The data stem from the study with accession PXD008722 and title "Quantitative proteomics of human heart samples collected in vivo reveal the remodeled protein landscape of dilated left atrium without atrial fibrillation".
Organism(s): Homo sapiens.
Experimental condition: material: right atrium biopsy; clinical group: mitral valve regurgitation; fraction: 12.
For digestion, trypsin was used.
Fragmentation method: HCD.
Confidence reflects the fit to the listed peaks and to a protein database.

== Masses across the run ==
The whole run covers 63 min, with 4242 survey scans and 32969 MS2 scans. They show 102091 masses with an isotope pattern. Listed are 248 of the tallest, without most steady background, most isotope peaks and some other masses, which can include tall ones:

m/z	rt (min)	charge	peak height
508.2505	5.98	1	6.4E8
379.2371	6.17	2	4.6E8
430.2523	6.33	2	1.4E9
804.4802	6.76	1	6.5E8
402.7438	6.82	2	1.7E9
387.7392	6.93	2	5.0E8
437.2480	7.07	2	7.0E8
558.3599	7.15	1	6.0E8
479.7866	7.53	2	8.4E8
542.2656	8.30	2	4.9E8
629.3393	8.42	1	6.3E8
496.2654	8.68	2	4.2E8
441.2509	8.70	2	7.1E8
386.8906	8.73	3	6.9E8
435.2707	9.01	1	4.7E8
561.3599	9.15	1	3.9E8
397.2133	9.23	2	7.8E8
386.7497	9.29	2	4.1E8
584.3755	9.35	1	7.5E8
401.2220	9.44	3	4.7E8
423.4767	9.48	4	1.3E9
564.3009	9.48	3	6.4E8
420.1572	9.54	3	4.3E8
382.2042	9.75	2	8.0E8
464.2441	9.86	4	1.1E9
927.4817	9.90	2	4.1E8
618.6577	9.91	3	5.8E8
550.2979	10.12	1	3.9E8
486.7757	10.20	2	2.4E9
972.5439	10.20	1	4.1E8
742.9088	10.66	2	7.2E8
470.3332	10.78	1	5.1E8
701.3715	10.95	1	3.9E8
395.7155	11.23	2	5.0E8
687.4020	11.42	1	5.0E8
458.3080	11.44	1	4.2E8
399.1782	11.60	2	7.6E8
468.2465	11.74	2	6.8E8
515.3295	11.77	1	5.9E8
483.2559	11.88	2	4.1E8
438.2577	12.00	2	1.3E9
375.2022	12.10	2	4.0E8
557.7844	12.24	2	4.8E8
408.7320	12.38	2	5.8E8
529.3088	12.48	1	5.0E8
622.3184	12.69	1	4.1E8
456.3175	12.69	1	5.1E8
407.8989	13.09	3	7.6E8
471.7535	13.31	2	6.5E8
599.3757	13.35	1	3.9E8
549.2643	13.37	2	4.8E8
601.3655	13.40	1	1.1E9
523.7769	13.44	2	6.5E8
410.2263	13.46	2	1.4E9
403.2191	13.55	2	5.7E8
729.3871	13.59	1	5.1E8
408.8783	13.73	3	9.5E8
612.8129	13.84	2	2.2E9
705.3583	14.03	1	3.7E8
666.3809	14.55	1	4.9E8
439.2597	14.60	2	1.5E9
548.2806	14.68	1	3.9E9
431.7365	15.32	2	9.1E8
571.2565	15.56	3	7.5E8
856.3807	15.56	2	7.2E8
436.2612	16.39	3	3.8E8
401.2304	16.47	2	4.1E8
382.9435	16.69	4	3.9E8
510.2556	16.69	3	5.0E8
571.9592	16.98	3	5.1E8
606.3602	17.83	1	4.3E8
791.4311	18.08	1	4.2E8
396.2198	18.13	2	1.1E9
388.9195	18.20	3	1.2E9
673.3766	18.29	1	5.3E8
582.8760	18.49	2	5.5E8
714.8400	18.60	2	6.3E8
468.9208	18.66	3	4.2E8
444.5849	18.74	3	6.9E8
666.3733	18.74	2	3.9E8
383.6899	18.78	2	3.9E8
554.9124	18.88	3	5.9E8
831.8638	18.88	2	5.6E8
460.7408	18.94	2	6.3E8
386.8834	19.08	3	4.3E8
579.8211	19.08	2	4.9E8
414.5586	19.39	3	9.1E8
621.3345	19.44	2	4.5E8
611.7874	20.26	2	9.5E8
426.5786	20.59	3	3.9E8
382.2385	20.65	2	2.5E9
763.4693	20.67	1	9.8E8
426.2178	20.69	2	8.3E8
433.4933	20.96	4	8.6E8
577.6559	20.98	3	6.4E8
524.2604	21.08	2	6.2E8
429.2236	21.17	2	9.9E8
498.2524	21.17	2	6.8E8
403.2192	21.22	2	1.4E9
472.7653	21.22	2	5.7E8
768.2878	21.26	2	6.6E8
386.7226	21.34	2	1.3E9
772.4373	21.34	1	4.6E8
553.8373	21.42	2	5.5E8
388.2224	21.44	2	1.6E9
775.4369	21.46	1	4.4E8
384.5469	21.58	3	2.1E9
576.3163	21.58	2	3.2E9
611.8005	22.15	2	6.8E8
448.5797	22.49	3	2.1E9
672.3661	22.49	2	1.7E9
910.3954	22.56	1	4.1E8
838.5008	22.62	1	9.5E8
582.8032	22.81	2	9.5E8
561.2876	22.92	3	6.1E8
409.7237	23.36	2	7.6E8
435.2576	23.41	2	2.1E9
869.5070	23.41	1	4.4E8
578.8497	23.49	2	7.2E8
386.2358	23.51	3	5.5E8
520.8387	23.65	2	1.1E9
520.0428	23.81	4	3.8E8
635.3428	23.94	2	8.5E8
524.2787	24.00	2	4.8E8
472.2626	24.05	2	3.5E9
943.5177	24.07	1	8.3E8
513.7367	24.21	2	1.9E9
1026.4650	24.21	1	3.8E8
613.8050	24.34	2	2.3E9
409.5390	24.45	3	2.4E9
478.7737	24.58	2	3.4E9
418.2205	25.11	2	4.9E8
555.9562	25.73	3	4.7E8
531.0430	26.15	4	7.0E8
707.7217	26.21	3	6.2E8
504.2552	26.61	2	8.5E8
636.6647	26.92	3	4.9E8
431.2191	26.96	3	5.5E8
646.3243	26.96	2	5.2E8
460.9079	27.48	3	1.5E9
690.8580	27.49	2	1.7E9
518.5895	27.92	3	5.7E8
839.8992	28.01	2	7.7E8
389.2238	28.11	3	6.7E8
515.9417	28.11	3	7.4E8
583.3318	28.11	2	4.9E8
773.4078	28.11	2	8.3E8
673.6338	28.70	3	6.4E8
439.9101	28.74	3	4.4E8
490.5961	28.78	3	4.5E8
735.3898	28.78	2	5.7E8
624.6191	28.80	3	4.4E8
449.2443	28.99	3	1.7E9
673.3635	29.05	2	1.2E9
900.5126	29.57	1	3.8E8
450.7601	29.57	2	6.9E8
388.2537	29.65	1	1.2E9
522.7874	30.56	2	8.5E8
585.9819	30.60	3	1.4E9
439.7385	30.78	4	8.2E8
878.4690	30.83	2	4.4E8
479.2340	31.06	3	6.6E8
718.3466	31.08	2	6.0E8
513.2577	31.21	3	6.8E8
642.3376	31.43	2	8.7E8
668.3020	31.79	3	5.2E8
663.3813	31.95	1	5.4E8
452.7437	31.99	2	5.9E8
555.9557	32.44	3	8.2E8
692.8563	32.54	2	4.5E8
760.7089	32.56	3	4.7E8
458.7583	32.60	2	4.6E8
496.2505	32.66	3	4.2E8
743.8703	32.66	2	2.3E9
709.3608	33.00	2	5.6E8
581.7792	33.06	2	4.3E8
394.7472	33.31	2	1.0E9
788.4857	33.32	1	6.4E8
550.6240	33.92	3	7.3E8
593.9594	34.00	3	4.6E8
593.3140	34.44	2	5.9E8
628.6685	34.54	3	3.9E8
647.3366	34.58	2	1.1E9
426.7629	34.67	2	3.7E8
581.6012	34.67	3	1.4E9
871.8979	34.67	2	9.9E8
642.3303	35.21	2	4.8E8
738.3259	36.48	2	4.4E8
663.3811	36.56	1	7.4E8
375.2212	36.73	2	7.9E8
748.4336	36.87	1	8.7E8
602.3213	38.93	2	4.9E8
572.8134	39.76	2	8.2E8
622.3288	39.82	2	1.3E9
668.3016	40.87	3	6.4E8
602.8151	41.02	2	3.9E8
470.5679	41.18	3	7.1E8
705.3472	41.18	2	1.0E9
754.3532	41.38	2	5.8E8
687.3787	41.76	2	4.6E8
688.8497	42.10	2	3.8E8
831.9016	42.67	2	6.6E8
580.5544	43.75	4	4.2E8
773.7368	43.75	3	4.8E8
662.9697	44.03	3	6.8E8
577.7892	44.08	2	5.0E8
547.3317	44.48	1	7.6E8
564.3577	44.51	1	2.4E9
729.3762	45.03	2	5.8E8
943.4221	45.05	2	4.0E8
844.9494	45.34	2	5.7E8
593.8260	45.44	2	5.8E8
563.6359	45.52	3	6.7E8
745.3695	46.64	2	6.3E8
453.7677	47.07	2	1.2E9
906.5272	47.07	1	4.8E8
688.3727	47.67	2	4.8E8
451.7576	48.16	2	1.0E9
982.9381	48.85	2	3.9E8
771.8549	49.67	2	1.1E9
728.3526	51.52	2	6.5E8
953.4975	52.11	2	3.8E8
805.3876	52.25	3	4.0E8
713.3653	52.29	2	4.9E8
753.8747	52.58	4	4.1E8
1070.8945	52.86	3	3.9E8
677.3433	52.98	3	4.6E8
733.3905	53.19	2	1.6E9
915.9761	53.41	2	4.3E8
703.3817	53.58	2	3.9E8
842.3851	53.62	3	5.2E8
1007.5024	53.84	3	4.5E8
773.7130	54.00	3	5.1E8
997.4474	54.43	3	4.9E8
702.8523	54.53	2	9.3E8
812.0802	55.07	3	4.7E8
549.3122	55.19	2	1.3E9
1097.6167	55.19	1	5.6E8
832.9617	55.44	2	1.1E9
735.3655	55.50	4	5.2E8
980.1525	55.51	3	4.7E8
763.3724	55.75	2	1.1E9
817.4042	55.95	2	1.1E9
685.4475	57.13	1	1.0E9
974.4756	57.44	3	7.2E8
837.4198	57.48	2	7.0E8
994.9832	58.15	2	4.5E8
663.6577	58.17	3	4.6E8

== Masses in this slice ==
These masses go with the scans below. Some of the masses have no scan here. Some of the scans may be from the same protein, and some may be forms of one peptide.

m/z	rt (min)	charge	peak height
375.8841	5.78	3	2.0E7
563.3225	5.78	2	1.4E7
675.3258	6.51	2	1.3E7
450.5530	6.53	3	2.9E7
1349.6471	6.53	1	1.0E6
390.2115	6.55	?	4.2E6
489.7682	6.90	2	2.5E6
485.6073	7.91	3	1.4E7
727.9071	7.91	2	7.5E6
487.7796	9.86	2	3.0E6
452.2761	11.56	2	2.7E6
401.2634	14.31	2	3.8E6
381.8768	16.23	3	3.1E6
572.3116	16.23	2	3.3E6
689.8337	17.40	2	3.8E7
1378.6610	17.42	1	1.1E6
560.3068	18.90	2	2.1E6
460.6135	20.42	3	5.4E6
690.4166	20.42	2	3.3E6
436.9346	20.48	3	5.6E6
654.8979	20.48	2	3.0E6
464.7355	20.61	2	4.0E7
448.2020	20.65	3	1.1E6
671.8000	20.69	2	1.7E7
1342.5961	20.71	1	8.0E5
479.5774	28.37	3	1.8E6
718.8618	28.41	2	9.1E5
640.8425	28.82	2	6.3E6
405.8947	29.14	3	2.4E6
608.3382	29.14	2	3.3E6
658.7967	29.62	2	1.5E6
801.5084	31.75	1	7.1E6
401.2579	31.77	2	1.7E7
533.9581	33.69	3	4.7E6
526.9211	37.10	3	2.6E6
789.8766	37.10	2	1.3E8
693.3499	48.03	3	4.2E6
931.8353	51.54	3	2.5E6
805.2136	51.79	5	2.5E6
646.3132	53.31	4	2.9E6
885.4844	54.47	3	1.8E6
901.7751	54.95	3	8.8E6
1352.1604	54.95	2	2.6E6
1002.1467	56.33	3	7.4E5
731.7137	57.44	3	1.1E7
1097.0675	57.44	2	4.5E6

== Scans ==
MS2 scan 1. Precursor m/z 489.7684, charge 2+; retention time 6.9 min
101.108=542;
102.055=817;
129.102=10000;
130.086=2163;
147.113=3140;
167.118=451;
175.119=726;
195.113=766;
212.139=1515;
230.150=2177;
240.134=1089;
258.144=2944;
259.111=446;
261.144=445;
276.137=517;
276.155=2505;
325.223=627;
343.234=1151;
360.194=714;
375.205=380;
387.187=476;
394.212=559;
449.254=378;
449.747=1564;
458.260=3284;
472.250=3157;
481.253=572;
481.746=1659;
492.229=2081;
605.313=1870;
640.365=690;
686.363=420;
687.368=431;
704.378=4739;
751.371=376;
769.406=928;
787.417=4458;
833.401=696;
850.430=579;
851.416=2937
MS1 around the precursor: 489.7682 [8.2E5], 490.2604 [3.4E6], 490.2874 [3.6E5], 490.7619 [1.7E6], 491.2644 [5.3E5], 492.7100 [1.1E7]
Peptide call: KVEM(ox)SIQK - fairly high; alternatively KM(ox)AVKEEK - very low
More than one sequence is compatible with the scan.
Interpreted peaks under the best match: a1 101.11; Imm-E 102.06; y1-H2O 129.10; y1-NH3 130.09; y1 147.11; y2-NH3 258.14; y4-NH3 458.26; prec-NH3^2 481.25; b6-CH4SO 640.37; b6-H2O 686.36; y6-CH4SO 687.37; b6 704.38; y6 751.37; y7-NH3 833.40; y7 850.43
Looks chimeric with: KM(ox)VISEEK [z=2] - b2 276.14; y2 276.16; b3 375.21; y4 492.23; y5 605.31; y7 851.42

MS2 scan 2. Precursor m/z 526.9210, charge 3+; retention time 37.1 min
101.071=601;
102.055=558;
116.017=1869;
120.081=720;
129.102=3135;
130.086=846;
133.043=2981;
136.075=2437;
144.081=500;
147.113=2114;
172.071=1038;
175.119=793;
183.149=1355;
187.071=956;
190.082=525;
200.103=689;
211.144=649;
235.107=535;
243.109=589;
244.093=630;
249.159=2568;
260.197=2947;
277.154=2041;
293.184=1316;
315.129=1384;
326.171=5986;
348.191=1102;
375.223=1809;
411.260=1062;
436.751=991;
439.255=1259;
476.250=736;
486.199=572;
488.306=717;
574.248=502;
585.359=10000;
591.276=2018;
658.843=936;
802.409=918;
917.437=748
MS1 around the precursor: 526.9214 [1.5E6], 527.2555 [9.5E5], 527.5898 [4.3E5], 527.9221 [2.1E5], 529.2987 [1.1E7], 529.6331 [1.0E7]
Peptide call: LYAQDADGC(cam)PIDIK - high
Interpreted peaks: Imm-Q 101.07; y1-H2O 129.10; y1-NH3 130.09; Imm-C(cam) 133.04; Imm-Y 136.08; y1 147.11; PI-CO internal 183.15; DA internal 187.07; AQ internal 200.10; PI internal 211.14; YA internal 235.11; QD internal 244.09; a2 249.16; y2 260.20; b2 277.15; y5^2 293.18; AQD internal 315.13; PID internal 326.17; b3 348.19; y3 375.22; PIDI internal 439.26; b4 476.25; C(cam)PID internal 486.20; y4 488.31; b5-NH3 574.25; y5 585.36; b5 591.28; y7 802.41; y8 917.44

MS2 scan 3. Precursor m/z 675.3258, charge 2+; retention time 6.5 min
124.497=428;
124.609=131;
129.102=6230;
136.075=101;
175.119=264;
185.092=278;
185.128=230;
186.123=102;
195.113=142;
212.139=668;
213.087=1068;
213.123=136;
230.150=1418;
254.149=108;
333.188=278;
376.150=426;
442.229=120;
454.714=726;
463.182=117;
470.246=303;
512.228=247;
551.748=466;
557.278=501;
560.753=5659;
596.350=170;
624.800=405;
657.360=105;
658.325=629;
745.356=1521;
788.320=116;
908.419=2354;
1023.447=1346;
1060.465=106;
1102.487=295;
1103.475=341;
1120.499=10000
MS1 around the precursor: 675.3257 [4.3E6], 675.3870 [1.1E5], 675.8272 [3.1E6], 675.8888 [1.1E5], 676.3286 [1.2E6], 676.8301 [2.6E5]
Peptide call: TKPDYSTSHSAR - high
Interpreted peaks: Imm-Y 136.08; y1 175.12; PD-CO internal 185.09; b2-H2O 212.14; PD internal 213.09; b2-NH3 213.12; b2 230.15; y3 333.19; PDY internal 376.15; b4 442.23; y8^2 454.71; PDYS internal 463.18; y4 470.25; y9^2 512.23; y10-H2O^2 551.75; y5 557.28; y10^2 560.75; y11^2 624.80; y6 658.33; y7 745.36; y8 908.42; y9 1023.45; y10-H2O 1102.49; y10-NH3 1103.48; y10 1120.50

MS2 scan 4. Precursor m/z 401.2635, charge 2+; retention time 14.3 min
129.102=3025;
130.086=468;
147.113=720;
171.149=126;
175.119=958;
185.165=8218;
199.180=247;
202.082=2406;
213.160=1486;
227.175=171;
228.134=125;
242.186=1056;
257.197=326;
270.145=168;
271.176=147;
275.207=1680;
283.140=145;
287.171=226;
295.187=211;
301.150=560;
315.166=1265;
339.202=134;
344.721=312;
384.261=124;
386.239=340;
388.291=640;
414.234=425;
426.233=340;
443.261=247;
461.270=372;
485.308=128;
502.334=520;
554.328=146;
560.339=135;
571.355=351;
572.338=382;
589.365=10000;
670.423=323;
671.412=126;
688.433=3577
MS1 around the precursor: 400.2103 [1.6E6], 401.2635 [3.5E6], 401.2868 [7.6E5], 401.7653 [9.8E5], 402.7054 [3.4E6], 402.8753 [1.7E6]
Peptide call: LVSNKLK - fairly high
Interpreted peaks: y1-H2O 129.10; y1-NH3 130.09; y1 147.11; a2 185.17; SN internal 202.08; b2 213.16; y2-H2O 242.19; VSN-H2O internal 283.14; y5^2 295.19; VSN internal 301.15; y6^2 344.72; a4 386.24; y3 388.29; b4 414.23; SNKL internal 443.26; y4-NH3 485.31; y4 502.33; y5-H2O 571.36; y5-NH3 572.34; y5 589.37; y6-H2O 670.42; y6-NH3 671.41; y6 688.43

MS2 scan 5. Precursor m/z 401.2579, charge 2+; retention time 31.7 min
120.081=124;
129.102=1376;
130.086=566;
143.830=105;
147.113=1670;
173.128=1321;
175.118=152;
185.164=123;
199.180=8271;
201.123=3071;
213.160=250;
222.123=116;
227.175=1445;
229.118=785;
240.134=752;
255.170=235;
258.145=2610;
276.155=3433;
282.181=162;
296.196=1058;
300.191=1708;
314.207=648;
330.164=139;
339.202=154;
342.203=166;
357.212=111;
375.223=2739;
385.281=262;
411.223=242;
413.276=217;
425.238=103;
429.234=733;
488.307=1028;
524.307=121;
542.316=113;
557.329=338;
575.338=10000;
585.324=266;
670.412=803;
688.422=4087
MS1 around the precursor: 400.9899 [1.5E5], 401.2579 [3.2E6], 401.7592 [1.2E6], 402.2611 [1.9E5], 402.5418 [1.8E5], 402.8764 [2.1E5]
Peptide call: LLSLVEK - high
Interpreted peaks: y1-H2O 129.10; y1-NH3 130.09; y1 147.11; LS-CO internal 173.13; LV-CO internal 185.16; a2 199.18; LS internal 201.12; LV internal 213.16; b2 227.18; VE internal 229.12; y2-H2O 258.15; y2 276.16; SLV-H2O internal 282.18; b3-H2O 296.20; SLV internal 300.19; b3 314.21; LVE internal 342.20; y3-H2O 357.21; y3 375.22; LSLV internal 413.28; SLVE internal 429.23; y4 488.31; y5-H2O 557.33; y5 575.34; y6-H2O 670.41; y6 688.42

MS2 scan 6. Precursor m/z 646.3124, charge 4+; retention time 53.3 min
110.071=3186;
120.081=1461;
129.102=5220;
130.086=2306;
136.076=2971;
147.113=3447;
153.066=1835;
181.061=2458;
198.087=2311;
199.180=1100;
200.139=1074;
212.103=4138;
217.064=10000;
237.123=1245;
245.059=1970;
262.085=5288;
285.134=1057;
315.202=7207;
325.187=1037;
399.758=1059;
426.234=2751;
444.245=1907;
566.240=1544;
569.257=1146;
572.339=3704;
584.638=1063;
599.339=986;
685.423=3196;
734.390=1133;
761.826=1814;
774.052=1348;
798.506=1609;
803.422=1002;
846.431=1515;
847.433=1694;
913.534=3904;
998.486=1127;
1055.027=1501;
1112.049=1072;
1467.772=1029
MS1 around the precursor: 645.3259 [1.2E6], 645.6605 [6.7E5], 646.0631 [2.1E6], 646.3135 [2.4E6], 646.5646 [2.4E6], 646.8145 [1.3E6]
Peptide call: M(ox)NPNLEDFHYDYIDLLKEPAK with an M+1 precursor - high
Interpreted peaks: Imm-H 110.07; Imm-F 120.08; y1-H2O 129.10; y1-NH3 130.09; Imm-Y 136.08; y1 147.11; b2-CH4SO 198.09; y2-H2O 200.14; NP internal 212.10; b2-NH3 245.06; b2 262.09; FH internal 285.13; y3 315.20; PNL internal 325.19; y7^2 399.76; y4-H2O 426.23; y4 444.25; PNLED internal 569.26; y5 572.34; y14^3 584.64; y6 685.42; y12^2 734.39; y19^3 774.05; y7 798.51; y8 913.53; y16^2 998.49; y17^2 1055.03; y18^2 1112.05; y12 1467.77

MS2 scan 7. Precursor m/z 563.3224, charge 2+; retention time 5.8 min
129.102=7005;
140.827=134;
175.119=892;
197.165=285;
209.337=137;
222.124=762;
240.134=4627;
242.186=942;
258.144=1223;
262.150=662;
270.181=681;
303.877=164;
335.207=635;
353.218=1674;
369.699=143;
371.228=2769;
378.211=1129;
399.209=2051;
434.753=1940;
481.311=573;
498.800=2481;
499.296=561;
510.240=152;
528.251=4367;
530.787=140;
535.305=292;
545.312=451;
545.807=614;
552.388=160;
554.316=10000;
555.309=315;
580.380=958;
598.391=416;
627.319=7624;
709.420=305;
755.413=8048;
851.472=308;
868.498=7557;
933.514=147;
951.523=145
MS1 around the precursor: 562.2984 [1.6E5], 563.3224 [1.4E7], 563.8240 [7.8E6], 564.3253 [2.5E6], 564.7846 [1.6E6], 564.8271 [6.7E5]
Peptide call: EKLKVEHSR - high
Interpreted peaks: y1 175.12; b2-H2O 240.13; KL internal 242.19; b2 258.14; y2 262.15; b3-H2O 353.22; y6-NH3^2 369.70; b3 371.23; y6^2 378.21; y3 399.21; y7^2 434.75; b4-H2O 481.31; y8^2 498.80; y4-H2O 510.24; y4 528.25; prec-H2O^2 554.32; b5-H2O 580.38; b5 598.39; y5 627.32; b6-H2O 709.42; y6 755.41; y7-NH3 851.47; y7 868.50; b8-H2O 933.51; b8 951.52

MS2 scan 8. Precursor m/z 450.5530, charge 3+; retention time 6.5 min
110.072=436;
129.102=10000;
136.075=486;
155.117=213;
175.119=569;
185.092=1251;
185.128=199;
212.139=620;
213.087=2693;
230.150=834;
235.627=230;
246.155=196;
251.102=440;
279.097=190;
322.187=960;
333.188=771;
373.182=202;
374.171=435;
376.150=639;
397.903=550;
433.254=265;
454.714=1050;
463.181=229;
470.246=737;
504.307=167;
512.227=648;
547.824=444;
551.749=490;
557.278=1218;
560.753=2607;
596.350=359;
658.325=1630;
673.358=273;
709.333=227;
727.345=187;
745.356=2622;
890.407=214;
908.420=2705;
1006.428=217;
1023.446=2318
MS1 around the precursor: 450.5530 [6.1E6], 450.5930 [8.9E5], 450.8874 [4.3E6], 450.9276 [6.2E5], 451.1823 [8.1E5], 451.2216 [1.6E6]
The same neutral mass as scan 3, in a different charge state and at about the same time. The peaks in common include scan 3's y5, y6, y7, y8, y8^2, y9, y9^2 and y10^2.
Peptide call: TKPDYSTSHSAR - high
Interpreted peaks: Imm-H 110.07; Imm-Y 136.08; y1 175.12; PD-CO internal 185.09; b2-H2O 212.14; PD internal 213.09; b2 230.15; y4^2 235.63; y2 246.16; YS internal 251.10; DY internal 279.10; y3 333.19; y7^2 373.18; y10^3 374.17; PDY internal 376.15; y8^2 454.71; PDYS internal 463.18; y4 470.25; y9^2 512.23; y10-H2O^2 551.75; y5 557.28; y10^2 560.75; y6 658.33; y7-H2O 727.35; y7 745.36; y8-H2O 890.41; y8 908.42; y9-NH3 1006.43; y9 1023.45

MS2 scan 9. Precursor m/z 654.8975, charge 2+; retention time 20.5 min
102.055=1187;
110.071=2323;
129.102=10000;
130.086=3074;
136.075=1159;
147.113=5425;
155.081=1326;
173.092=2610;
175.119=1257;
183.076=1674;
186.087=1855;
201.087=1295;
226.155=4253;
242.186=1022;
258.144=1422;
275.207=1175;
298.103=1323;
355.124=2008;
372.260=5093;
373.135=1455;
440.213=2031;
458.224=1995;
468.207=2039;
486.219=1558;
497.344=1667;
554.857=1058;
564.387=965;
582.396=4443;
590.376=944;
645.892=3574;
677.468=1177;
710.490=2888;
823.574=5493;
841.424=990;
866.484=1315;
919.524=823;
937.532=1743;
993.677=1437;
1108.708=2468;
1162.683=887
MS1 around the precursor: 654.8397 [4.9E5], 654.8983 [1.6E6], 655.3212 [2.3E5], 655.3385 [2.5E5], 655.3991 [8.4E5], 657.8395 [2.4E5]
Peptide call: EADGILKPLPKK - high
Interpreted peaks: a1 102.06; y1-H2O 129.10; y1-NH3 130.09; y1 147.11; a2 173.09; b2-H2O 183.08; b2 201.09; KP internal 226.16; LK internal 242.19; y2 275.21; b3-H2O 298.10; b4-H2O 355.12; y3 372.26; b4 373.14; a5 458.22; b5-H2O 468.21; b5 486.22; y9^2 497.34; y10^2 554.86; y5 582.40; y11^2 590.38; prec-H2O^2 645.89; y6 710.49; y7 823.57; b9-H2O 919.52; b9 937.53; y9 993.68; y10 1108.71; b11 1162.68

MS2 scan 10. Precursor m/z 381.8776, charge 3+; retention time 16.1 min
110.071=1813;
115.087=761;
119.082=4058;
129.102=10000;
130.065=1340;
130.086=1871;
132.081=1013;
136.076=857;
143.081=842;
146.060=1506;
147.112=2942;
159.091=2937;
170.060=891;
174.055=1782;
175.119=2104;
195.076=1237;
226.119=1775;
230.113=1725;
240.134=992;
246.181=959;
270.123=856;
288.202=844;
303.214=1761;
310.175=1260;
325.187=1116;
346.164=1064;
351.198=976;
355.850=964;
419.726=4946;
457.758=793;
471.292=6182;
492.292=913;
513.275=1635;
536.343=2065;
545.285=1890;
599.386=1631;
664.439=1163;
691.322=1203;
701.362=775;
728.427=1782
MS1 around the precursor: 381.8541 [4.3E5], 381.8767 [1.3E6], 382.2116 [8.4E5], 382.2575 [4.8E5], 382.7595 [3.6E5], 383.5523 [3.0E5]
Peptide call: TQWEKPQVK - high
Interpreted peaks: y1-H2O 129.10; y1-NH3 130.09; y1 147.11; Imm-W 159.09; b2 230.11; y2 246.18; PQV internal 325.19; y7^2 457.76; y4 471.29; y8-NH3^2 513.28; y5 599.39; y6 728.43

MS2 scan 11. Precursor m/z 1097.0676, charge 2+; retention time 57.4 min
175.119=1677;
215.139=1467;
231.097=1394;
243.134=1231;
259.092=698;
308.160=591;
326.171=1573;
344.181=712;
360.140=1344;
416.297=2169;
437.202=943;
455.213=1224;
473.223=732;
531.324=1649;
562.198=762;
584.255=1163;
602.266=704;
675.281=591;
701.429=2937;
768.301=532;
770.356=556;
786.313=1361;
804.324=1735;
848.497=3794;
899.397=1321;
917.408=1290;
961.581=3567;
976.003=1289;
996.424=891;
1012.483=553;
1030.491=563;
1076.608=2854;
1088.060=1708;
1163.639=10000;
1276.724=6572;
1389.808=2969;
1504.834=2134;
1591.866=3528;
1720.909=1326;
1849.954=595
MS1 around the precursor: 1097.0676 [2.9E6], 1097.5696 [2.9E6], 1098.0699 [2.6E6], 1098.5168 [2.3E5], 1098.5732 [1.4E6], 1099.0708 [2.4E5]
Peptide call: ELTEESDLLSDIFGLDLKR - high
Interpreted peaks: y1 175.12; a2 215.14; TE internal 231.10; b2 243.13; EE internal 259.09; b3-H2O 326.17; b3 344.18; TEE internal 360.14; y3 416.30; b4-H2O 455.21; b4 473.22; y4 531.32; b5-H2O 584.26; b5 602.27; y6 701.43; b7-H2O 786.31; b7 804.32; y7 848.50; b8-H2O 899.40; b8 917.41; y8 961.58; y17^2 976.00; b9-H2O 1012.48; b9 1030.49; y9 1076.61; prec-H2O^2 1088.06; y10 1163.64; y11 1276.72; y12 1389.81; y13 1504.83; y14 1591.87; y15 1720.91; y16 1849.95

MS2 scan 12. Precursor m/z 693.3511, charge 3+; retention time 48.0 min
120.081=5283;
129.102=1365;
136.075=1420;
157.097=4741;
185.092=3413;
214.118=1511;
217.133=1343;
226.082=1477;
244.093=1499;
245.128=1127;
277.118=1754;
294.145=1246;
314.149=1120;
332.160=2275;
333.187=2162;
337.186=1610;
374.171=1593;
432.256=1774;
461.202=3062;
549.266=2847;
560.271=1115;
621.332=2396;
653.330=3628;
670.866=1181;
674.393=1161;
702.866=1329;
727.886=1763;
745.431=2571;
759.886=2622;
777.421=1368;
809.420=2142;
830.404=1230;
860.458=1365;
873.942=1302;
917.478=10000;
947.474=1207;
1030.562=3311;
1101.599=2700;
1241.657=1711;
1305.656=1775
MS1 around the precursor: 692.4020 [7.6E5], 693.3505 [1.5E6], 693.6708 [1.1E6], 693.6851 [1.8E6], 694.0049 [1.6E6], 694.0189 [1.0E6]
Peptide call: SPFEVNVGM(ox)ALGDANKVSAR - high
Interpreted peaks: Imm-F 120.08; a2 157.10; b2 185.09; VN internal 214.12; PF-CO internal 217.13; GDA internal 244.09; PF internal 245.13; FE internal 277.12; b3-H2O 314.15; b3 332.16; y3 333.19; PFE internal 374.17; y4 432.26; b4 461.20; b5 560.27; y13-CH4SO^2 621.33; y13^2 653.33; y14-CH4SO^2 670.87; y6 674.39; y14^2 702.87; y15-CH4SO^2 727.89; y7 745.43; y15^2 759.89; y16-CH4SO^2 777.42; y16^2 809.42; b8 830.40; y8 860.46; y17^2 873.94; y9 917.48; y18^2 947.47; y10 1030.56; y11 1101.60; y13-CH4SO 1241.66; y13 1305.66

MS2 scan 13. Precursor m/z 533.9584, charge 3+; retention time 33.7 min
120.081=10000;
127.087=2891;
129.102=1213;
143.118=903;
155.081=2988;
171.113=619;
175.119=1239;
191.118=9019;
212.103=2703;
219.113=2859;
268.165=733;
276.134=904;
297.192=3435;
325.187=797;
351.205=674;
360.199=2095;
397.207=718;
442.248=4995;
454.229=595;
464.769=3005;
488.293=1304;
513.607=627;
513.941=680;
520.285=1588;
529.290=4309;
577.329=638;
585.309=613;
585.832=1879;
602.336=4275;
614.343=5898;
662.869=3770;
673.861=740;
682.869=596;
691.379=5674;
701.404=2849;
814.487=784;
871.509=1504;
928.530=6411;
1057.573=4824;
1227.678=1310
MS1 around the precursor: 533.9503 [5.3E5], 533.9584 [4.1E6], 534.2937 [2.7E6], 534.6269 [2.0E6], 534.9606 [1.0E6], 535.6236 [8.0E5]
Peptide call: AFGPGLEGGLVNKANR - high
Interpreted peaks: Imm-F 120.08; GP-CO internal 127.09; GL-CO internal 143.12; GP internal 155.08; GL internal 171.11; y1 175.12; a2 191.12; GPG internal 212.10; b2 219.11; PGL internal 268.17; b3 276.13; GPGL internal 325.19; y6^2 351.21; y3 360.20; PGLE internal 397.21; y13^3 442.25; PGLEG internal 454.23; y9^2 464.77; y4 488.29; y10-H2O^2 520.29; y10^2 529.29; y5-NH3 585.31; y11^2 585.83; y5 602.34; y12^2 614.34; y13^2 662.87; y14-NH3^2 682.87; y14^2 691.38; y6 701.40; y7 814.49; y8 871.51; y9 928.53; y10 1057.57; y12 1227.68

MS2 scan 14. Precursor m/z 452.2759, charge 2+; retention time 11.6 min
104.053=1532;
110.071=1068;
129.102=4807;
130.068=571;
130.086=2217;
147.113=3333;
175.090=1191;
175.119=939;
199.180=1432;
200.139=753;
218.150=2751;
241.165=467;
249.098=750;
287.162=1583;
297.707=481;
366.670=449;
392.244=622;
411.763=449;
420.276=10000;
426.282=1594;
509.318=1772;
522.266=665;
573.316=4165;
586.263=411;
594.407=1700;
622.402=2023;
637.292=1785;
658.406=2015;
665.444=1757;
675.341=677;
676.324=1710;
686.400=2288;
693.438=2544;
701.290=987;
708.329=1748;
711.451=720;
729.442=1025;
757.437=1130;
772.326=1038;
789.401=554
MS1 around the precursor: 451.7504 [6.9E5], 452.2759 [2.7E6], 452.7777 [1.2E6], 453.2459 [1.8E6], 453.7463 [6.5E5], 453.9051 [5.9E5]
Peptide call: RIVGM(ox)IAK - medium; alternatively IRAMTIAK - very low
More than one sequence is compatible with the scan.
Interpreted peaks under the best match: Imm-M 104.05; y1-H2O 129.10; y1-NH3 130.09; y1 147.11; y2-H2O 200.14; y2 218.15; b5^2 287.16; prec-CH4SO^2 420.28; b4 426.28; b5-CH4SO 509.32; b5 573.32; b6-CH4SO 622.40; a6 658.41; b6 686.40; b7-CH4SO 693.44; a7 729.44; b7 757.44

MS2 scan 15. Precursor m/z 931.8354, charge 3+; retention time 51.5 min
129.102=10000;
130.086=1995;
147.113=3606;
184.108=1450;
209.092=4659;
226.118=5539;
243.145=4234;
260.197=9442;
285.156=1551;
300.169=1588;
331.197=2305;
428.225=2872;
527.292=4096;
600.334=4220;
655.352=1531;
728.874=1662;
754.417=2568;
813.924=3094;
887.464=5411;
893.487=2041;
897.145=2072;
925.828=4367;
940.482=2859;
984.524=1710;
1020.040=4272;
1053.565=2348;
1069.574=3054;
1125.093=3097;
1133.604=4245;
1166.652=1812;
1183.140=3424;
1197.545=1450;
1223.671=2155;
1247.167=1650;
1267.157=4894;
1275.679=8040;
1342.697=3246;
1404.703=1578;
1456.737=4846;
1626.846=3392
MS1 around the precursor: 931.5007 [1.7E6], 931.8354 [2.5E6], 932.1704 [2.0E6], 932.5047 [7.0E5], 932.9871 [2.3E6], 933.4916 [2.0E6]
Peptide call: NKGQVQVADLLGINGTGEERLPQDLK with an M+1 precursor - high
Interpreted peaks: y1-H2O 129.10; y1-NH3 130.09; y1 147.11; b2-NH3 226.12; b2 243.15; y2 260.20; GQV internal 285.16; b3 300.17; b4 428.23; b5 527.29; y5 600.33; b6 655.35; y13^2 728.87; b7 754.42; y15^2 813.92; y25^3 893.49; prec-NH3^3 925.83; b9 940.48; y18^2 984.52; y19^2 1020.04; b10 1053.57; y20^2 1069.57; y21-NH3^2 1125.09; y21^2 1133.60; b11 1166.65; y22^2 1183.14; b12 1223.67; y23^2 1247.17; b24^2 1267.16; y24^2 1275.68; y12 1342.70; y13 1456.74; y15 1626.85

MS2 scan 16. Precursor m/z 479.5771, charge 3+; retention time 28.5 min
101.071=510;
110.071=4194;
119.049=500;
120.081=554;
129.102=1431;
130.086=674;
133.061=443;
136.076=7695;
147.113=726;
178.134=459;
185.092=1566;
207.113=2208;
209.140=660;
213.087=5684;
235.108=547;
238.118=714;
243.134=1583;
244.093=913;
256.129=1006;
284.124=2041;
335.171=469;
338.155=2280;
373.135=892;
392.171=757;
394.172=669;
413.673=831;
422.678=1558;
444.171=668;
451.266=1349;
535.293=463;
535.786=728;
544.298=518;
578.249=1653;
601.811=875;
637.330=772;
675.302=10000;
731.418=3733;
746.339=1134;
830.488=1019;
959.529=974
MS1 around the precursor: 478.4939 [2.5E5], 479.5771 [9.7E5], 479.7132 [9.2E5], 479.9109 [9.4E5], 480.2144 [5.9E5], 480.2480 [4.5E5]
Peptide call: YADQEVPRSPFK - high
Interpreted peaks: Imm-Q 101.07; Imm-F 120.08; y1-H2O 129.10; y1-NH3 130.09; Imm-Y 136.08; y1 147.11; a2 207.11; b2 235.11; DQE internal 373.14; ADQE internal 444.17; y9-H2O^2 535.29; y9-NH3^2 535.79; y9^2 544.30; y10^2 601.81; y11^2 637.33; y6 731.42; y7 830.49; y8 959.53

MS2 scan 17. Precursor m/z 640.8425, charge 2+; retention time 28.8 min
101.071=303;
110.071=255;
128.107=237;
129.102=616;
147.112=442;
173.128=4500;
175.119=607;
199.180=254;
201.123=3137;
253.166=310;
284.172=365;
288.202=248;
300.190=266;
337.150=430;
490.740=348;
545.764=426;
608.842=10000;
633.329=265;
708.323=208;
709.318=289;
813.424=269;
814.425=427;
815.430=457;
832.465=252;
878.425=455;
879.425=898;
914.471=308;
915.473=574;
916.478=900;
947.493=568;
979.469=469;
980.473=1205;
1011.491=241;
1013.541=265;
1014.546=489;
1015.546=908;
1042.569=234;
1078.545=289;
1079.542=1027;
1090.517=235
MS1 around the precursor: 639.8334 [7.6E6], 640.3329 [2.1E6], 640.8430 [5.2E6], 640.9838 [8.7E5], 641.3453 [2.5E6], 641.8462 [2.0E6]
Peptide call: LRDFTLAM(ox)AAR - fairly high
Interpreted peaks: y1 175.12; b2-NH3 253.17; prec-CH4SO^2 608.84; b5 633.33; y8-CH4SO 832.47; y8-NH3 879.43; y9-CH4SO 947.49; y9 1011.49; b10-CH4SO 1042.57

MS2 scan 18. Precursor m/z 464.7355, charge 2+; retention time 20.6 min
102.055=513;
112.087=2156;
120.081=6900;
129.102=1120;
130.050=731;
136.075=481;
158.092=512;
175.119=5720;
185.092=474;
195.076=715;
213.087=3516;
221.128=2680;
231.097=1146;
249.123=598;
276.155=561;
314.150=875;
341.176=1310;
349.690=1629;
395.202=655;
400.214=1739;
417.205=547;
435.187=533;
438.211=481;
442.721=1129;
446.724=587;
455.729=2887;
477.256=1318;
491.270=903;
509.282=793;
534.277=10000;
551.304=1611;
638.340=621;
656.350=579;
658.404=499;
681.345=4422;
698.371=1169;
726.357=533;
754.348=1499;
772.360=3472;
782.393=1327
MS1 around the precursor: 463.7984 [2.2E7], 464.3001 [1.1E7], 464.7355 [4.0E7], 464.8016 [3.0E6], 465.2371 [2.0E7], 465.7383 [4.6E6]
Peptide call: (ac)-STFGYRR - high
Interpreted peaks: a1 102.06; Imm-R-NH3 112.09; Imm-F 120.08; b1 130.05; Imm-Y 136.08; y1-NH3 158.09; y1 175.12; b2-H2O 213.09; TF-CO internal 221.13; b2 231.10; TF internal 249.12; y4^2 276.16; y5-NH3^2 341.18; y5^2 349.69; y6^2 400.21; b4 435.19; prec-H2O^2 455.73; y3-NH3 477.26; y4-NH3 534.28; y4 551.30; y5-NH3 681.35; y5 698.37; a6 726.36; b6 754.35; y6-NH3 782.39

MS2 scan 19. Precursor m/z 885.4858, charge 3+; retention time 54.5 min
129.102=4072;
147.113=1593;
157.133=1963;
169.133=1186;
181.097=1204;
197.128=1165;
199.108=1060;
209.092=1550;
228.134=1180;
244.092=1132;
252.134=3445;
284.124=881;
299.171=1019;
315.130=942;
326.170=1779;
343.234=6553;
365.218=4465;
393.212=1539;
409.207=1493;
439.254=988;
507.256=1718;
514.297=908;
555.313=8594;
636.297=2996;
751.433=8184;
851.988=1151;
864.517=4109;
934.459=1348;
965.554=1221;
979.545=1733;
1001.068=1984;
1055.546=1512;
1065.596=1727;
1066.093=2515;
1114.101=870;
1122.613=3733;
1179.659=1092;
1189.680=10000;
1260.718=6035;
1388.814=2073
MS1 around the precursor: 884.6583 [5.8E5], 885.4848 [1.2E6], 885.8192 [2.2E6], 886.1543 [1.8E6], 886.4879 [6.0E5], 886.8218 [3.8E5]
Peptide call: EPALNEANLSNLKAPLDIPVPDPVK - high
Interpreted peaks: y1-H2O 129.10; y1 147.11; PV-CO internal 169.13; PV internal 197.13; a2 199.11; b2-H2O 209.09; LN internal 228.13; NE internal 244.09; ALN internal 299.17; NEA internal 315.13; PLD internal 326.17; y3 343.23; b4-H2O 393.21; PVPD internal 409.21; PLDI internal 439.25; b5-H2O 507.26; y5 555.31; b6-H2O 636.30; y7 751.43; y16^2 851.99; y8 864.52; b9-H2O 934.46; y18^2 965.55; y9 979.55; y19^2 1001.07; y20^2 1065.60; y20^2 13C 1066.09; y21-NH3^2 1114.10; y21^2 1122.61; y11 1189.68; y12 1260.72; y13 1388.81

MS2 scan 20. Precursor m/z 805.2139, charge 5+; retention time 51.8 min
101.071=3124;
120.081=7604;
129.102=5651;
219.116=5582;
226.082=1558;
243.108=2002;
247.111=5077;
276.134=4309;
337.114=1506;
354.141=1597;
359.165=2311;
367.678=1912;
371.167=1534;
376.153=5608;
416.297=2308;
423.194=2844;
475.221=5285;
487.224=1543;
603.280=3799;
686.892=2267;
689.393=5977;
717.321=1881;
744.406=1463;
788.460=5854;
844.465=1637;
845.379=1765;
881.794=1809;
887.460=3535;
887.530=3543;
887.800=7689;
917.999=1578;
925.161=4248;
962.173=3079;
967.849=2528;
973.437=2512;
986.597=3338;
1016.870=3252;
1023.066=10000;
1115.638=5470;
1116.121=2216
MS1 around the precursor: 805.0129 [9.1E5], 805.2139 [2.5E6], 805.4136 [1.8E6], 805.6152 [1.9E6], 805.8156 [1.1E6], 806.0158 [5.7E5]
Peptide call: M(ox)VEVQNQQFQINSNDGKPLFTVDEKEVVVGTDKLR with an M+1 precursor - high
Interpreted peaks: Imm-Q 101.07; Imm-F 120.08; a2 219.12; QN internal 243.11; b2 247.11; QF internal 276.13; QNQ internal 371.17; b3 376.15; y3 416.30; b4 475.22; b5 603.28; y12^2 686.89; y6 689.39; b6 717.32; y13^2 744.41; y7 788.46; y15^2 844.47; b7 845.38; y24^3 887.46; y8 887.53; y24^3 13C 887.80; y16^2 918.00; y25^3 925.16; y26^3 967.85; b8 973.44; y9 986.60; y27^3 1016.87; y18^2 1023.07; y10 1115.64

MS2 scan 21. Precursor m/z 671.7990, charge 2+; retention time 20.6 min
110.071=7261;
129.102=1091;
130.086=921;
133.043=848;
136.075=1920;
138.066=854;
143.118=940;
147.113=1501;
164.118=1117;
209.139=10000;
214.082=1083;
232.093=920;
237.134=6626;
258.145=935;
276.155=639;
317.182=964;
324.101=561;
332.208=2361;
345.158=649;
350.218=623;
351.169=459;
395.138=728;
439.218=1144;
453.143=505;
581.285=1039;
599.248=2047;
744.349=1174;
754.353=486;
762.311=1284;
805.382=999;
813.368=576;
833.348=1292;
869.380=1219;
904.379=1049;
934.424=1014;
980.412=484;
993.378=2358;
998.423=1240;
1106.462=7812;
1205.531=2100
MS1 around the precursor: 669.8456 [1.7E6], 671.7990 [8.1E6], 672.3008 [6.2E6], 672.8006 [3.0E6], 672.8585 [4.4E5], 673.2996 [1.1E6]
Peptide call: HVLC(cam)AYC(cam)YEK - high
Interpreted peaks: Imm-H 110.07; y1-H2O 129.10; y1-NH3 130.09; Imm-C(cam) 133.04; Imm-Y 136.08; y1 147.11; a2 209.14; b2 237.13; y2-H2O 258.15; y2 276.16; YC(cam) internal 324.10; b3-H2O 332.21; LC(cam)A internal 345.16; b3 350.22; C(cam)AY internal 395.14; y3 439.22; C(cam)YE internal 453.14; b5 581.29; y4 599.25; b6 744.35; y5 762.31; y6 833.35; b7 904.38; y7 993.38; y8 1106.46; y9 1205.53

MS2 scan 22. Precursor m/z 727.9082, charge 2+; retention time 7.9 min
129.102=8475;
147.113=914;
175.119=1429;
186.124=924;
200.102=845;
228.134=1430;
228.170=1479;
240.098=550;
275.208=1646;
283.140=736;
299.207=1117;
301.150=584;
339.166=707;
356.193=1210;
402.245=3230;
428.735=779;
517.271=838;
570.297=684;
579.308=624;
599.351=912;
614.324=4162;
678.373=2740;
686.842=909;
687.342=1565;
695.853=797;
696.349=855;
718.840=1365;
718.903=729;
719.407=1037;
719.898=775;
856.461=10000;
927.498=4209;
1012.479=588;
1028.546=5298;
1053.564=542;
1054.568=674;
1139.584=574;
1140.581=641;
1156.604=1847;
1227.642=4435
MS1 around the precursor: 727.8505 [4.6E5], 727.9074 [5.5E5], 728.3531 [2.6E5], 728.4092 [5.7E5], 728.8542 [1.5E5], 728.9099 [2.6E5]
Peptide call: VKAQTAPNKDVQR - high
Interpreted peaks: y1 175.12; AQ internal 200.10; VQ internal 228.13; b2 228.17; APN internal 283.14; b3 299.21; AQT internal 301.15; y3 402.25; y7^2 428.74; y4 517.27; y10-NH3^2 570.30; b6 599.35; y11^2 614.32; y12^2 678.37; prec-H2O^2 718.90; prec-H2O^2 13C 719.41; y7 856.46; y8 927.50; y9 1028.55; b10 1053.56; b10 13C 1054.57; y10-NH3 1139.58; y10-NH3 13C 1140.58; y10 1156.60; y11 1227.64

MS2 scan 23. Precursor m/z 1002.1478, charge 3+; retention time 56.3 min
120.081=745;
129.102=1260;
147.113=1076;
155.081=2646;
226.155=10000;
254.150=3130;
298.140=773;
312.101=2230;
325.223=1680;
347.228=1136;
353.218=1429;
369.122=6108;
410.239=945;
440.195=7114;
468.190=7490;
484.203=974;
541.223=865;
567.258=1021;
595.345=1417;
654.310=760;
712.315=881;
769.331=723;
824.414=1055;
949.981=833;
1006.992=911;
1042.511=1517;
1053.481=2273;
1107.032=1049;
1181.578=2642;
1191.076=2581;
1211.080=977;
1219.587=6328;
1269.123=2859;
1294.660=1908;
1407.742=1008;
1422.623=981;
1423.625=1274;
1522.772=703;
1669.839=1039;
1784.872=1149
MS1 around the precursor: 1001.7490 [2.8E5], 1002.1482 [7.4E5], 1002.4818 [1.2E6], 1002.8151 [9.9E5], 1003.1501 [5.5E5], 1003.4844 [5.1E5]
Peptide call: C(pyrocam)APGVVGPAEADIDFDIIKNDNDTFTVK - medium
Interpreted peaks: Imm-F 120.08; y1-H2O 129.10; y1 147.11; PG internal 155.08; PGV internal 254.15; PAE internal 298.14; b3 312.10; y3 347.23; PGVV internal 353.22; b4 369.12; PGVVG internal 410.24; a5 440.20; b5 468.19; PAEAD internal 484.20; b6 567.26; y5 595.35; y7 824.41; y17^2 1006.99; y18^2 1042.51; y9 1053.48; y19^2 1107.03; y10 1181.58; y21^2 1191.08; y22-NH3^2 1211.08; y22^2 1219.59; y23^2 1269.12; y11 1294.66; y12 1407.74; y13 1522.77; y14 1669.84; y15 1784.87

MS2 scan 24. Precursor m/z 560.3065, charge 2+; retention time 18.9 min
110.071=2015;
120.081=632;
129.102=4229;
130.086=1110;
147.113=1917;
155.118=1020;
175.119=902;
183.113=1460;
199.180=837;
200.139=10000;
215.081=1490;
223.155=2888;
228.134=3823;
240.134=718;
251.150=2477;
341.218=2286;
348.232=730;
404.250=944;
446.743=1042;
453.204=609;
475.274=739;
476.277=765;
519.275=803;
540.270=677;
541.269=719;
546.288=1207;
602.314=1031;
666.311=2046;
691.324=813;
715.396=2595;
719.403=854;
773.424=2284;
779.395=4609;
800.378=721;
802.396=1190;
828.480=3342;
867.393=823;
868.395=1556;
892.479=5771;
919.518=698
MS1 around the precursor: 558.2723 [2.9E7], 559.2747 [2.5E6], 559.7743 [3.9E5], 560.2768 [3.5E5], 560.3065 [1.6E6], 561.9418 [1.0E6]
Peptide call: NLLLM(ox)DKEK - high
Interpreted peaks: y1-H2O 129.10; y1-NH3 130.09; y1 147.11; a2 200.14; b2 228.13; b3 341.22; y3 404.25; y7^2 446.74; y4 519.28; y5-CH4SO 602.31; y5 666.31; y6-CH4SO 715.40; y6 779.40; y7-CH4SO 828.48; y7 892.48

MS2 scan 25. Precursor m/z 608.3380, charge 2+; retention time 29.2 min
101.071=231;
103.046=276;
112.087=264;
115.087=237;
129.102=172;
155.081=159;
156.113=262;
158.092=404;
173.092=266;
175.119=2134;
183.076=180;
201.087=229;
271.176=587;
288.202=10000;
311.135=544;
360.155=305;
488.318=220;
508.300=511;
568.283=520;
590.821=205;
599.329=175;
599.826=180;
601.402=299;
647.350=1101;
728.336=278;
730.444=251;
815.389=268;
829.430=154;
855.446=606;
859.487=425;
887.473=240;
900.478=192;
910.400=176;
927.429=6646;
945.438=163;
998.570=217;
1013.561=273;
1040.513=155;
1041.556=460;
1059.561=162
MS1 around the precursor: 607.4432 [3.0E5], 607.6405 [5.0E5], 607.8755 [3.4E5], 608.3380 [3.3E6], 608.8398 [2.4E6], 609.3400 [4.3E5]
Peptide call: AEREELSLLR - high
Interpreted peaks: Imm-R-NH3 112.09; y1-NH3 158.09; a2 173.09; y1 175.12; b2-H2O 183.08; b2 201.09; y2-NH3 271.18; y2 288.20; y4 488.32; y8^2 508.30; prec-H2O^2 599.33; prec-NH3^2 599.83; y5 601.40; y6 730.44; b7 815.39; y7 859.49; y8-NH3 998.57; a9 1013.56; b9 1041.56

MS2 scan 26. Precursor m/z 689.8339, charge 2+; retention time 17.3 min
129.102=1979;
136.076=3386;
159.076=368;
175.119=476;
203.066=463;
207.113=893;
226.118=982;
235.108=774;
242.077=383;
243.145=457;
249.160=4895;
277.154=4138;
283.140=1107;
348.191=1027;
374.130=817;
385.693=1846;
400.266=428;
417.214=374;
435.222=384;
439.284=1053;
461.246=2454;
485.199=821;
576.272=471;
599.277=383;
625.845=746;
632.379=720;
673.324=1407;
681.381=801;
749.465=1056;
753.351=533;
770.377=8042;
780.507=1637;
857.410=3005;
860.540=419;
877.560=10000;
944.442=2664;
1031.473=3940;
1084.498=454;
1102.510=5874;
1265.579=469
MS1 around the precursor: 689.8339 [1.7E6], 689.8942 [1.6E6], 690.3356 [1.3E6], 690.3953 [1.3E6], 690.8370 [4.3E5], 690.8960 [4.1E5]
Peptide call: IYASSSPPDTGQR - high
Interpreted peaks: Imm-Y 136.08; AS internal 159.08; y1 175.12; YA-CO internal 207.11; YA internal 235.11; a2 249.16; b2 277.15; b3 348.19; y7^2 385.69; b4-H2O 417.21; b4 435.22; y4 461.25; y5 576.27; y6 673.32; y7-NH3 753.35; y7 770.38; y8 857.41; y9 944.44; y10 1031.47; y11-H2O 1084.50; y11 1102.51; y12 1265.58
Looks chimeric with: DSGNKPPGLLPRK [z=2] - b2 203.07; b4 374.13; y3 400.27; b6 599.28; y7 780.51; y8 877.56

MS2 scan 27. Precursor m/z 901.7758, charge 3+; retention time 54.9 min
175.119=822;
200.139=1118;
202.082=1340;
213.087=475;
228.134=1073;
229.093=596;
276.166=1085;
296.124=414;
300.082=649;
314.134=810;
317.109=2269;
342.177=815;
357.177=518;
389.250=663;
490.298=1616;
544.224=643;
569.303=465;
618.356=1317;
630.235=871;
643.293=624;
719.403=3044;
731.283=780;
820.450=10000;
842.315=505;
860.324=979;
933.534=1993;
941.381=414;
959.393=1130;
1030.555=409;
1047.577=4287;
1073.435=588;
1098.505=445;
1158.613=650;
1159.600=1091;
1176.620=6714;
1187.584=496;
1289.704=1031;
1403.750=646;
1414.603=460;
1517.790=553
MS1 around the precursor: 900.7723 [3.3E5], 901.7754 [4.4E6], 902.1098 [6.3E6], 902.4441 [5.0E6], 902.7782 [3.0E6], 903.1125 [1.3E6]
Peptide call: SNDPDTTEVNLNNIENITTQTLTR - high
Interpreted peaks: y1 175.12; NL-CO internal 200.14; b2 202.08; DP internal 213.09; NL internal 228.13; NN internal 229.09; y2 276.17; PDT-H2O internal 296.12; b3-NH3 300.08; PDT internal 314.13; b3 317.11; NLN internal 342.18; NIE internal 357.18; y3 389.25; y4 490.30; PDTTE internal 544.22; y5 618.36; b6 630.24; PDTTEV internal 643.29; y6 719.40; b7 731.28; y7 820.45; b8-H2O 842.32; b8 860.32; y8 933.53; b9-H2O 941.38; b9 959.39; y9-NH3 1030.56; y9 1047.58; b10 1073.44; y10-H2O 1158.61; y10-NH3 1159.60; y10 1176.62; y11 1289.70; y12 1403.75; b13 1414.60; y13 1517.79

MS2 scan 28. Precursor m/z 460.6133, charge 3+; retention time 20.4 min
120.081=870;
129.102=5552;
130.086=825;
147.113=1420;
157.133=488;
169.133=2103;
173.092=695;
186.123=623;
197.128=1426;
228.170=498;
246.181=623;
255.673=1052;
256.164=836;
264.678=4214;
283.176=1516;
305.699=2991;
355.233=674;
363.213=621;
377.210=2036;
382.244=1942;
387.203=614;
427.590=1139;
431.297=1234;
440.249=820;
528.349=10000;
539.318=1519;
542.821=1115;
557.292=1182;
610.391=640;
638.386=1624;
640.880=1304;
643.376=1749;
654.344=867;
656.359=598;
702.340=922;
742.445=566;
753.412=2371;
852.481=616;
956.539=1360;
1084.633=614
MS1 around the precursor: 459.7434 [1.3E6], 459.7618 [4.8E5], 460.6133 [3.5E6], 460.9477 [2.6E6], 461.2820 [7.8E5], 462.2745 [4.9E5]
Peptide call: VPVKDVVDPGKVK - high
Interpreted peaks: y1-H2O 129.10; y1-NH3 130.09; y1 147.11; a2 169.13; GK internal 186.12; b2 197.13; y2-H2O 228.17; y2 246.18; y5-NH3^2 256.16; y5^2 264.68; PGK internal 283.18; y7-NH3^2 363.21; PGKV internal 382.24; y12^3 427.59; y4 431.30; PVKD internal 440.25; y5 528.35; b5 539.32; y10^2 542.82; a6 610.39; b6 638.39; y12^2 640.88; y6 643.38; y7 742.45; b8 852.48; y9 956.54; y10 1084.63

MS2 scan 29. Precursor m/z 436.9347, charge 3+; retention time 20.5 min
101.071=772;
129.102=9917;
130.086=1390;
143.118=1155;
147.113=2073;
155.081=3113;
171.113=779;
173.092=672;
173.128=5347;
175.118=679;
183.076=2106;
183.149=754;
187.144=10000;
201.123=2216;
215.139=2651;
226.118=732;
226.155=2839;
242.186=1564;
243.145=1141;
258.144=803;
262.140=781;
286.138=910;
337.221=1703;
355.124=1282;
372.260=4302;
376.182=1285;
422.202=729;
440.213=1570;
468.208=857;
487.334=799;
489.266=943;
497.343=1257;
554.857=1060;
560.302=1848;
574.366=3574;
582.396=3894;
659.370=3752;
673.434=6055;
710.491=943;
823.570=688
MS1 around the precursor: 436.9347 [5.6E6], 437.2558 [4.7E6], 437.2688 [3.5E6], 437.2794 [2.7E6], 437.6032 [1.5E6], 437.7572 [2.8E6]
Same neutral mass as scan 9, in a different charge state and at about the same time. The peaks in common include scan 9's y1, y3, y5, y6, y7, y9^2 and y10^2.
Peptide call: EADGILKPLPKK - high
Interpreted peaks: y1-H2O 129.10; y1-NH3 130.09; y1 147.11; a2 173.09; b2-H2O 183.08; DGI internal 286.14; b4-H2O 355.12; y3 372.26; b5-H2O 468.21; y9^2 497.34; y10^2 554.86; y5 582.40; y6 710.49; y7 823.57

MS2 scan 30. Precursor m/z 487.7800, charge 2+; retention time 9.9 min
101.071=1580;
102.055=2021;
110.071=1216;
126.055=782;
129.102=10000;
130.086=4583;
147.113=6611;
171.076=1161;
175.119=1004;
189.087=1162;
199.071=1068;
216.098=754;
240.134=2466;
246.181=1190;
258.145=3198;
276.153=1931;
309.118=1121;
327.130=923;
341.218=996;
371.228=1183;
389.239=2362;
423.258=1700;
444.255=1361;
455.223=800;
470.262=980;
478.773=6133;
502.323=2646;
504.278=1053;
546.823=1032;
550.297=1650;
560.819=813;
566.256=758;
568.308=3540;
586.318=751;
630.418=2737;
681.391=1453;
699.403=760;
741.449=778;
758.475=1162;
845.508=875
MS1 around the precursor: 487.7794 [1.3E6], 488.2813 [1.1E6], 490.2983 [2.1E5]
Peptide call: ESQKLLEK - high
Interpreted peaks: Imm-Q 101.07; a1 102.06; y1-H2O 129.10; y1-NH3 130.09; y1 147.11; a2 189.09; b2-H2O 199.07; SQ internal 216.10; y2-H2O 258.15; y2 276.15; b3-H2O 327.13; y3-H2O 371.23; y3 389.24; y7^2 423.26; b4-H2O 455.22; prec-H2O^2 478.77; y4 502.32; b5-H2O 568.31; b5 586.32; y5 630.42; b6-H2O 681.39; b6 699.40; y6-NH3 741.45; y6 758.48; y7 845.51

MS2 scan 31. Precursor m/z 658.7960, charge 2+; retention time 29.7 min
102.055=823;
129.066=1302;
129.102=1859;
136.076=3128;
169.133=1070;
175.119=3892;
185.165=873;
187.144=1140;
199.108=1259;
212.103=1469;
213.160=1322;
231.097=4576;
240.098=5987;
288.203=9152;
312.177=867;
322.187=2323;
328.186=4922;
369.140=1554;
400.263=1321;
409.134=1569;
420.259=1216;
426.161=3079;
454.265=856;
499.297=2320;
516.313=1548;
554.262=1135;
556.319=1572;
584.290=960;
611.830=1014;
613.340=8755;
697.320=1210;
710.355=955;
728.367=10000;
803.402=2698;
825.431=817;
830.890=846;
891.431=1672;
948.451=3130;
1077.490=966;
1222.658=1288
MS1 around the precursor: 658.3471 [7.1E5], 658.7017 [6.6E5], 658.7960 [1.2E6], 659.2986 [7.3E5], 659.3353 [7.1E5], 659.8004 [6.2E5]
Peptide call: (pyro)-QQEGYDGGPNLR - high
Interpreted peaks: Imm-E 102.06; Imm-Y 136.08; y1 175.12; a2 212.10; b2 240.10; y2 288.20; b3 369.14; b4-NH3 409.13; b4 426.16; y4 499.30; y5 556.32; y6 613.34; y7-H2O 710.36; y7 728.37; y8 891.43; y9 948.45; y10 1077.49

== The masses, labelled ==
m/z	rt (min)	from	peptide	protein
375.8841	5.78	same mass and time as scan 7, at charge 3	EKLKVEHSR	RYR2
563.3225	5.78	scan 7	EKLKVEHSR	RYR2
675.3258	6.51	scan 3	TKPDYSTSHSAR	RYR2
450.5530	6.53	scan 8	TKPDYSTSHSAR	RYR2
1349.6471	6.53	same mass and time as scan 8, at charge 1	TKPDYSTSHSAR	RYR2
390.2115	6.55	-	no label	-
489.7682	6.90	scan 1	KVEM(ox)SIQK	CCDC141
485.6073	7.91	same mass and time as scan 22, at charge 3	VKAQTAPNKDVQR	AARS1
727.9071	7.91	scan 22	VKAQTAPNKDVQR	AARS1
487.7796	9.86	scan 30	ESQKLLEK	LMOD2
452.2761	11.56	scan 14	RIVGM(ox)IAK (uncertain)	AP3B1, if the peptide is right
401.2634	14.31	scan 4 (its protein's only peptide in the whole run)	LVSNKLK	F8A1 (rests on one peptide)
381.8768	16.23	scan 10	TQWEKPQVK	RYR2 (or a close relative)
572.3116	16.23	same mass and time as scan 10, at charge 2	TQWEKPQVK	RYR2 (or a close relative)
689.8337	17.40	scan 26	IYASSSPPDTGQR	PRKAG2
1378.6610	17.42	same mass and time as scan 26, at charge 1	IYASSSPPDTGQR	PRKAG2
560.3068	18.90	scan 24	NLLLM(ox)DKEK	RYR2
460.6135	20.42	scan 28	VPVKDVVDPGKVK	FLNC
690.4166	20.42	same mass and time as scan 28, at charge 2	VPVKDVVDPGKVK	FLNC
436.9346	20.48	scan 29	EADGILKPLPKK	AARS1
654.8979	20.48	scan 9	EADGILKPLPKK	AARS1
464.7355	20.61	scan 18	(ac)-STFGYRR	LMOD2
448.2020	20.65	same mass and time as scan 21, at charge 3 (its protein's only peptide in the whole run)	HVLC(cam)AYC(cam)YEK	MRPL32 (rests on one peptide)
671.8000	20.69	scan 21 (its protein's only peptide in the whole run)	HVLC(cam)AYC(cam)YEK	MRPL32 (rests on one peptide)
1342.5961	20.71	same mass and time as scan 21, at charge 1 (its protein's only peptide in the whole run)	HVLC(cam)AYC(cam)YEK	MRPL32 (rests on one peptide)
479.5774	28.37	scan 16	YADQEVPRSPFK	FLNC
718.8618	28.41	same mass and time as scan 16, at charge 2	YADQEVPRSPFK	FLNC
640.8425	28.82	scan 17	LRDFTLAM(ox)AAR	OLFML3
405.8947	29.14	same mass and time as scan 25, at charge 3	AEREELSLLR	CCDC141
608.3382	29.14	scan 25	AEREELSLLR	CCDC141
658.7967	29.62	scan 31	(pyro)-QQEGYDGGPNLR	LMOD2
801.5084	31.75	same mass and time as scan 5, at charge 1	LLSLVEK	RYR2
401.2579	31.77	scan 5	LLSLVEK	RYR2
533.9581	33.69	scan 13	AFGPGLEGGLVNKANR	FLNC
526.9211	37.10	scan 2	LYAQDADGC(cam)PIDIK	FLNC
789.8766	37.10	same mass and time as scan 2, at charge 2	LYAQDADGC(cam)PIDIK	FLNC
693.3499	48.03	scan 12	SPFEVNVGM(ox)ALGDANKVSAR	FLNC
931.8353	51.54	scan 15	NKGQVQVADLLGINGTGEERLPQDLK with an M+1 precursor	CCDC141
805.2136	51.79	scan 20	M(ox)VEVQNQQFQINSNDGKPLFTVDEKEVVVGTDKLR with an M+1 precursor	SGCG
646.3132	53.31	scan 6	M(ox)NPNLEDFHYDYIDLLKEPAK with an M+1 precursor	CCDC141
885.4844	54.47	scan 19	EPALNEANLSNLKAPLDIPVPDPVK	PSME1
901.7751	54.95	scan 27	SNDPDTTEVNLNNIENITTQTLTR	LMOD2
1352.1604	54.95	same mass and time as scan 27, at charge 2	SNDPDTTEVNLNNIENITTQTLTR	LMOD2
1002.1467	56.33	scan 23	C(pyrocam)APGVVGPAEADIDFDIIKNDNDTFTVK (uncertain)	FLNC, if the peptide is right
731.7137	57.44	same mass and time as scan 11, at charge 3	ELTEESDLLSDIFGLDLKR	RYR2
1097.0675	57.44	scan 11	ELTEESDLLSDIFGLDLKR	RYR2

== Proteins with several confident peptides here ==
- Scans 1, 6, 15 and 25: 4 peptides of Coiled-coil domain-containing protein 141 (CCDC141, Q6ZP82). These scans cover residues 469-476, 658-667, 1126-1146 and 1157-1182 of its 1530 residues.
- Scans 2, 12, 13, 16 and 28: 5 peptides of Filamin-C (FLNC, Q14315). These scans cover residues 362-381, 704-717, 1355-1370, 1435-1447 and 1519-1530 of its 2725 residues. Scan 23 may belong here too.
- Scans 3, 5, 7, 8, 10, 11 and 24: 6 peptides of Ryanodine receptor 2 (RYR2, Q92736). These scans cover residues 313-321, 830-838, 1393-1404, 2029-2035, 4158-4166 and 4368-4386 of its 4967 residues. 1 of the peptides could also come from a close relative.
- Scans 9, 22 and 29: 2 peptides of Alanine--tRNA ligase, cytoplasmic (AARS1, P49588). These scans cover residues 225-236 and 781-793 of its 968 residues.
- Scans 18, 27, 30 and 31: 4 peptides of Leiomodin-2 (LMOD2, Q6P5Q4). These scans cover residues 2-8, 76-83, 208-231 and 365-376 of its 547 residues.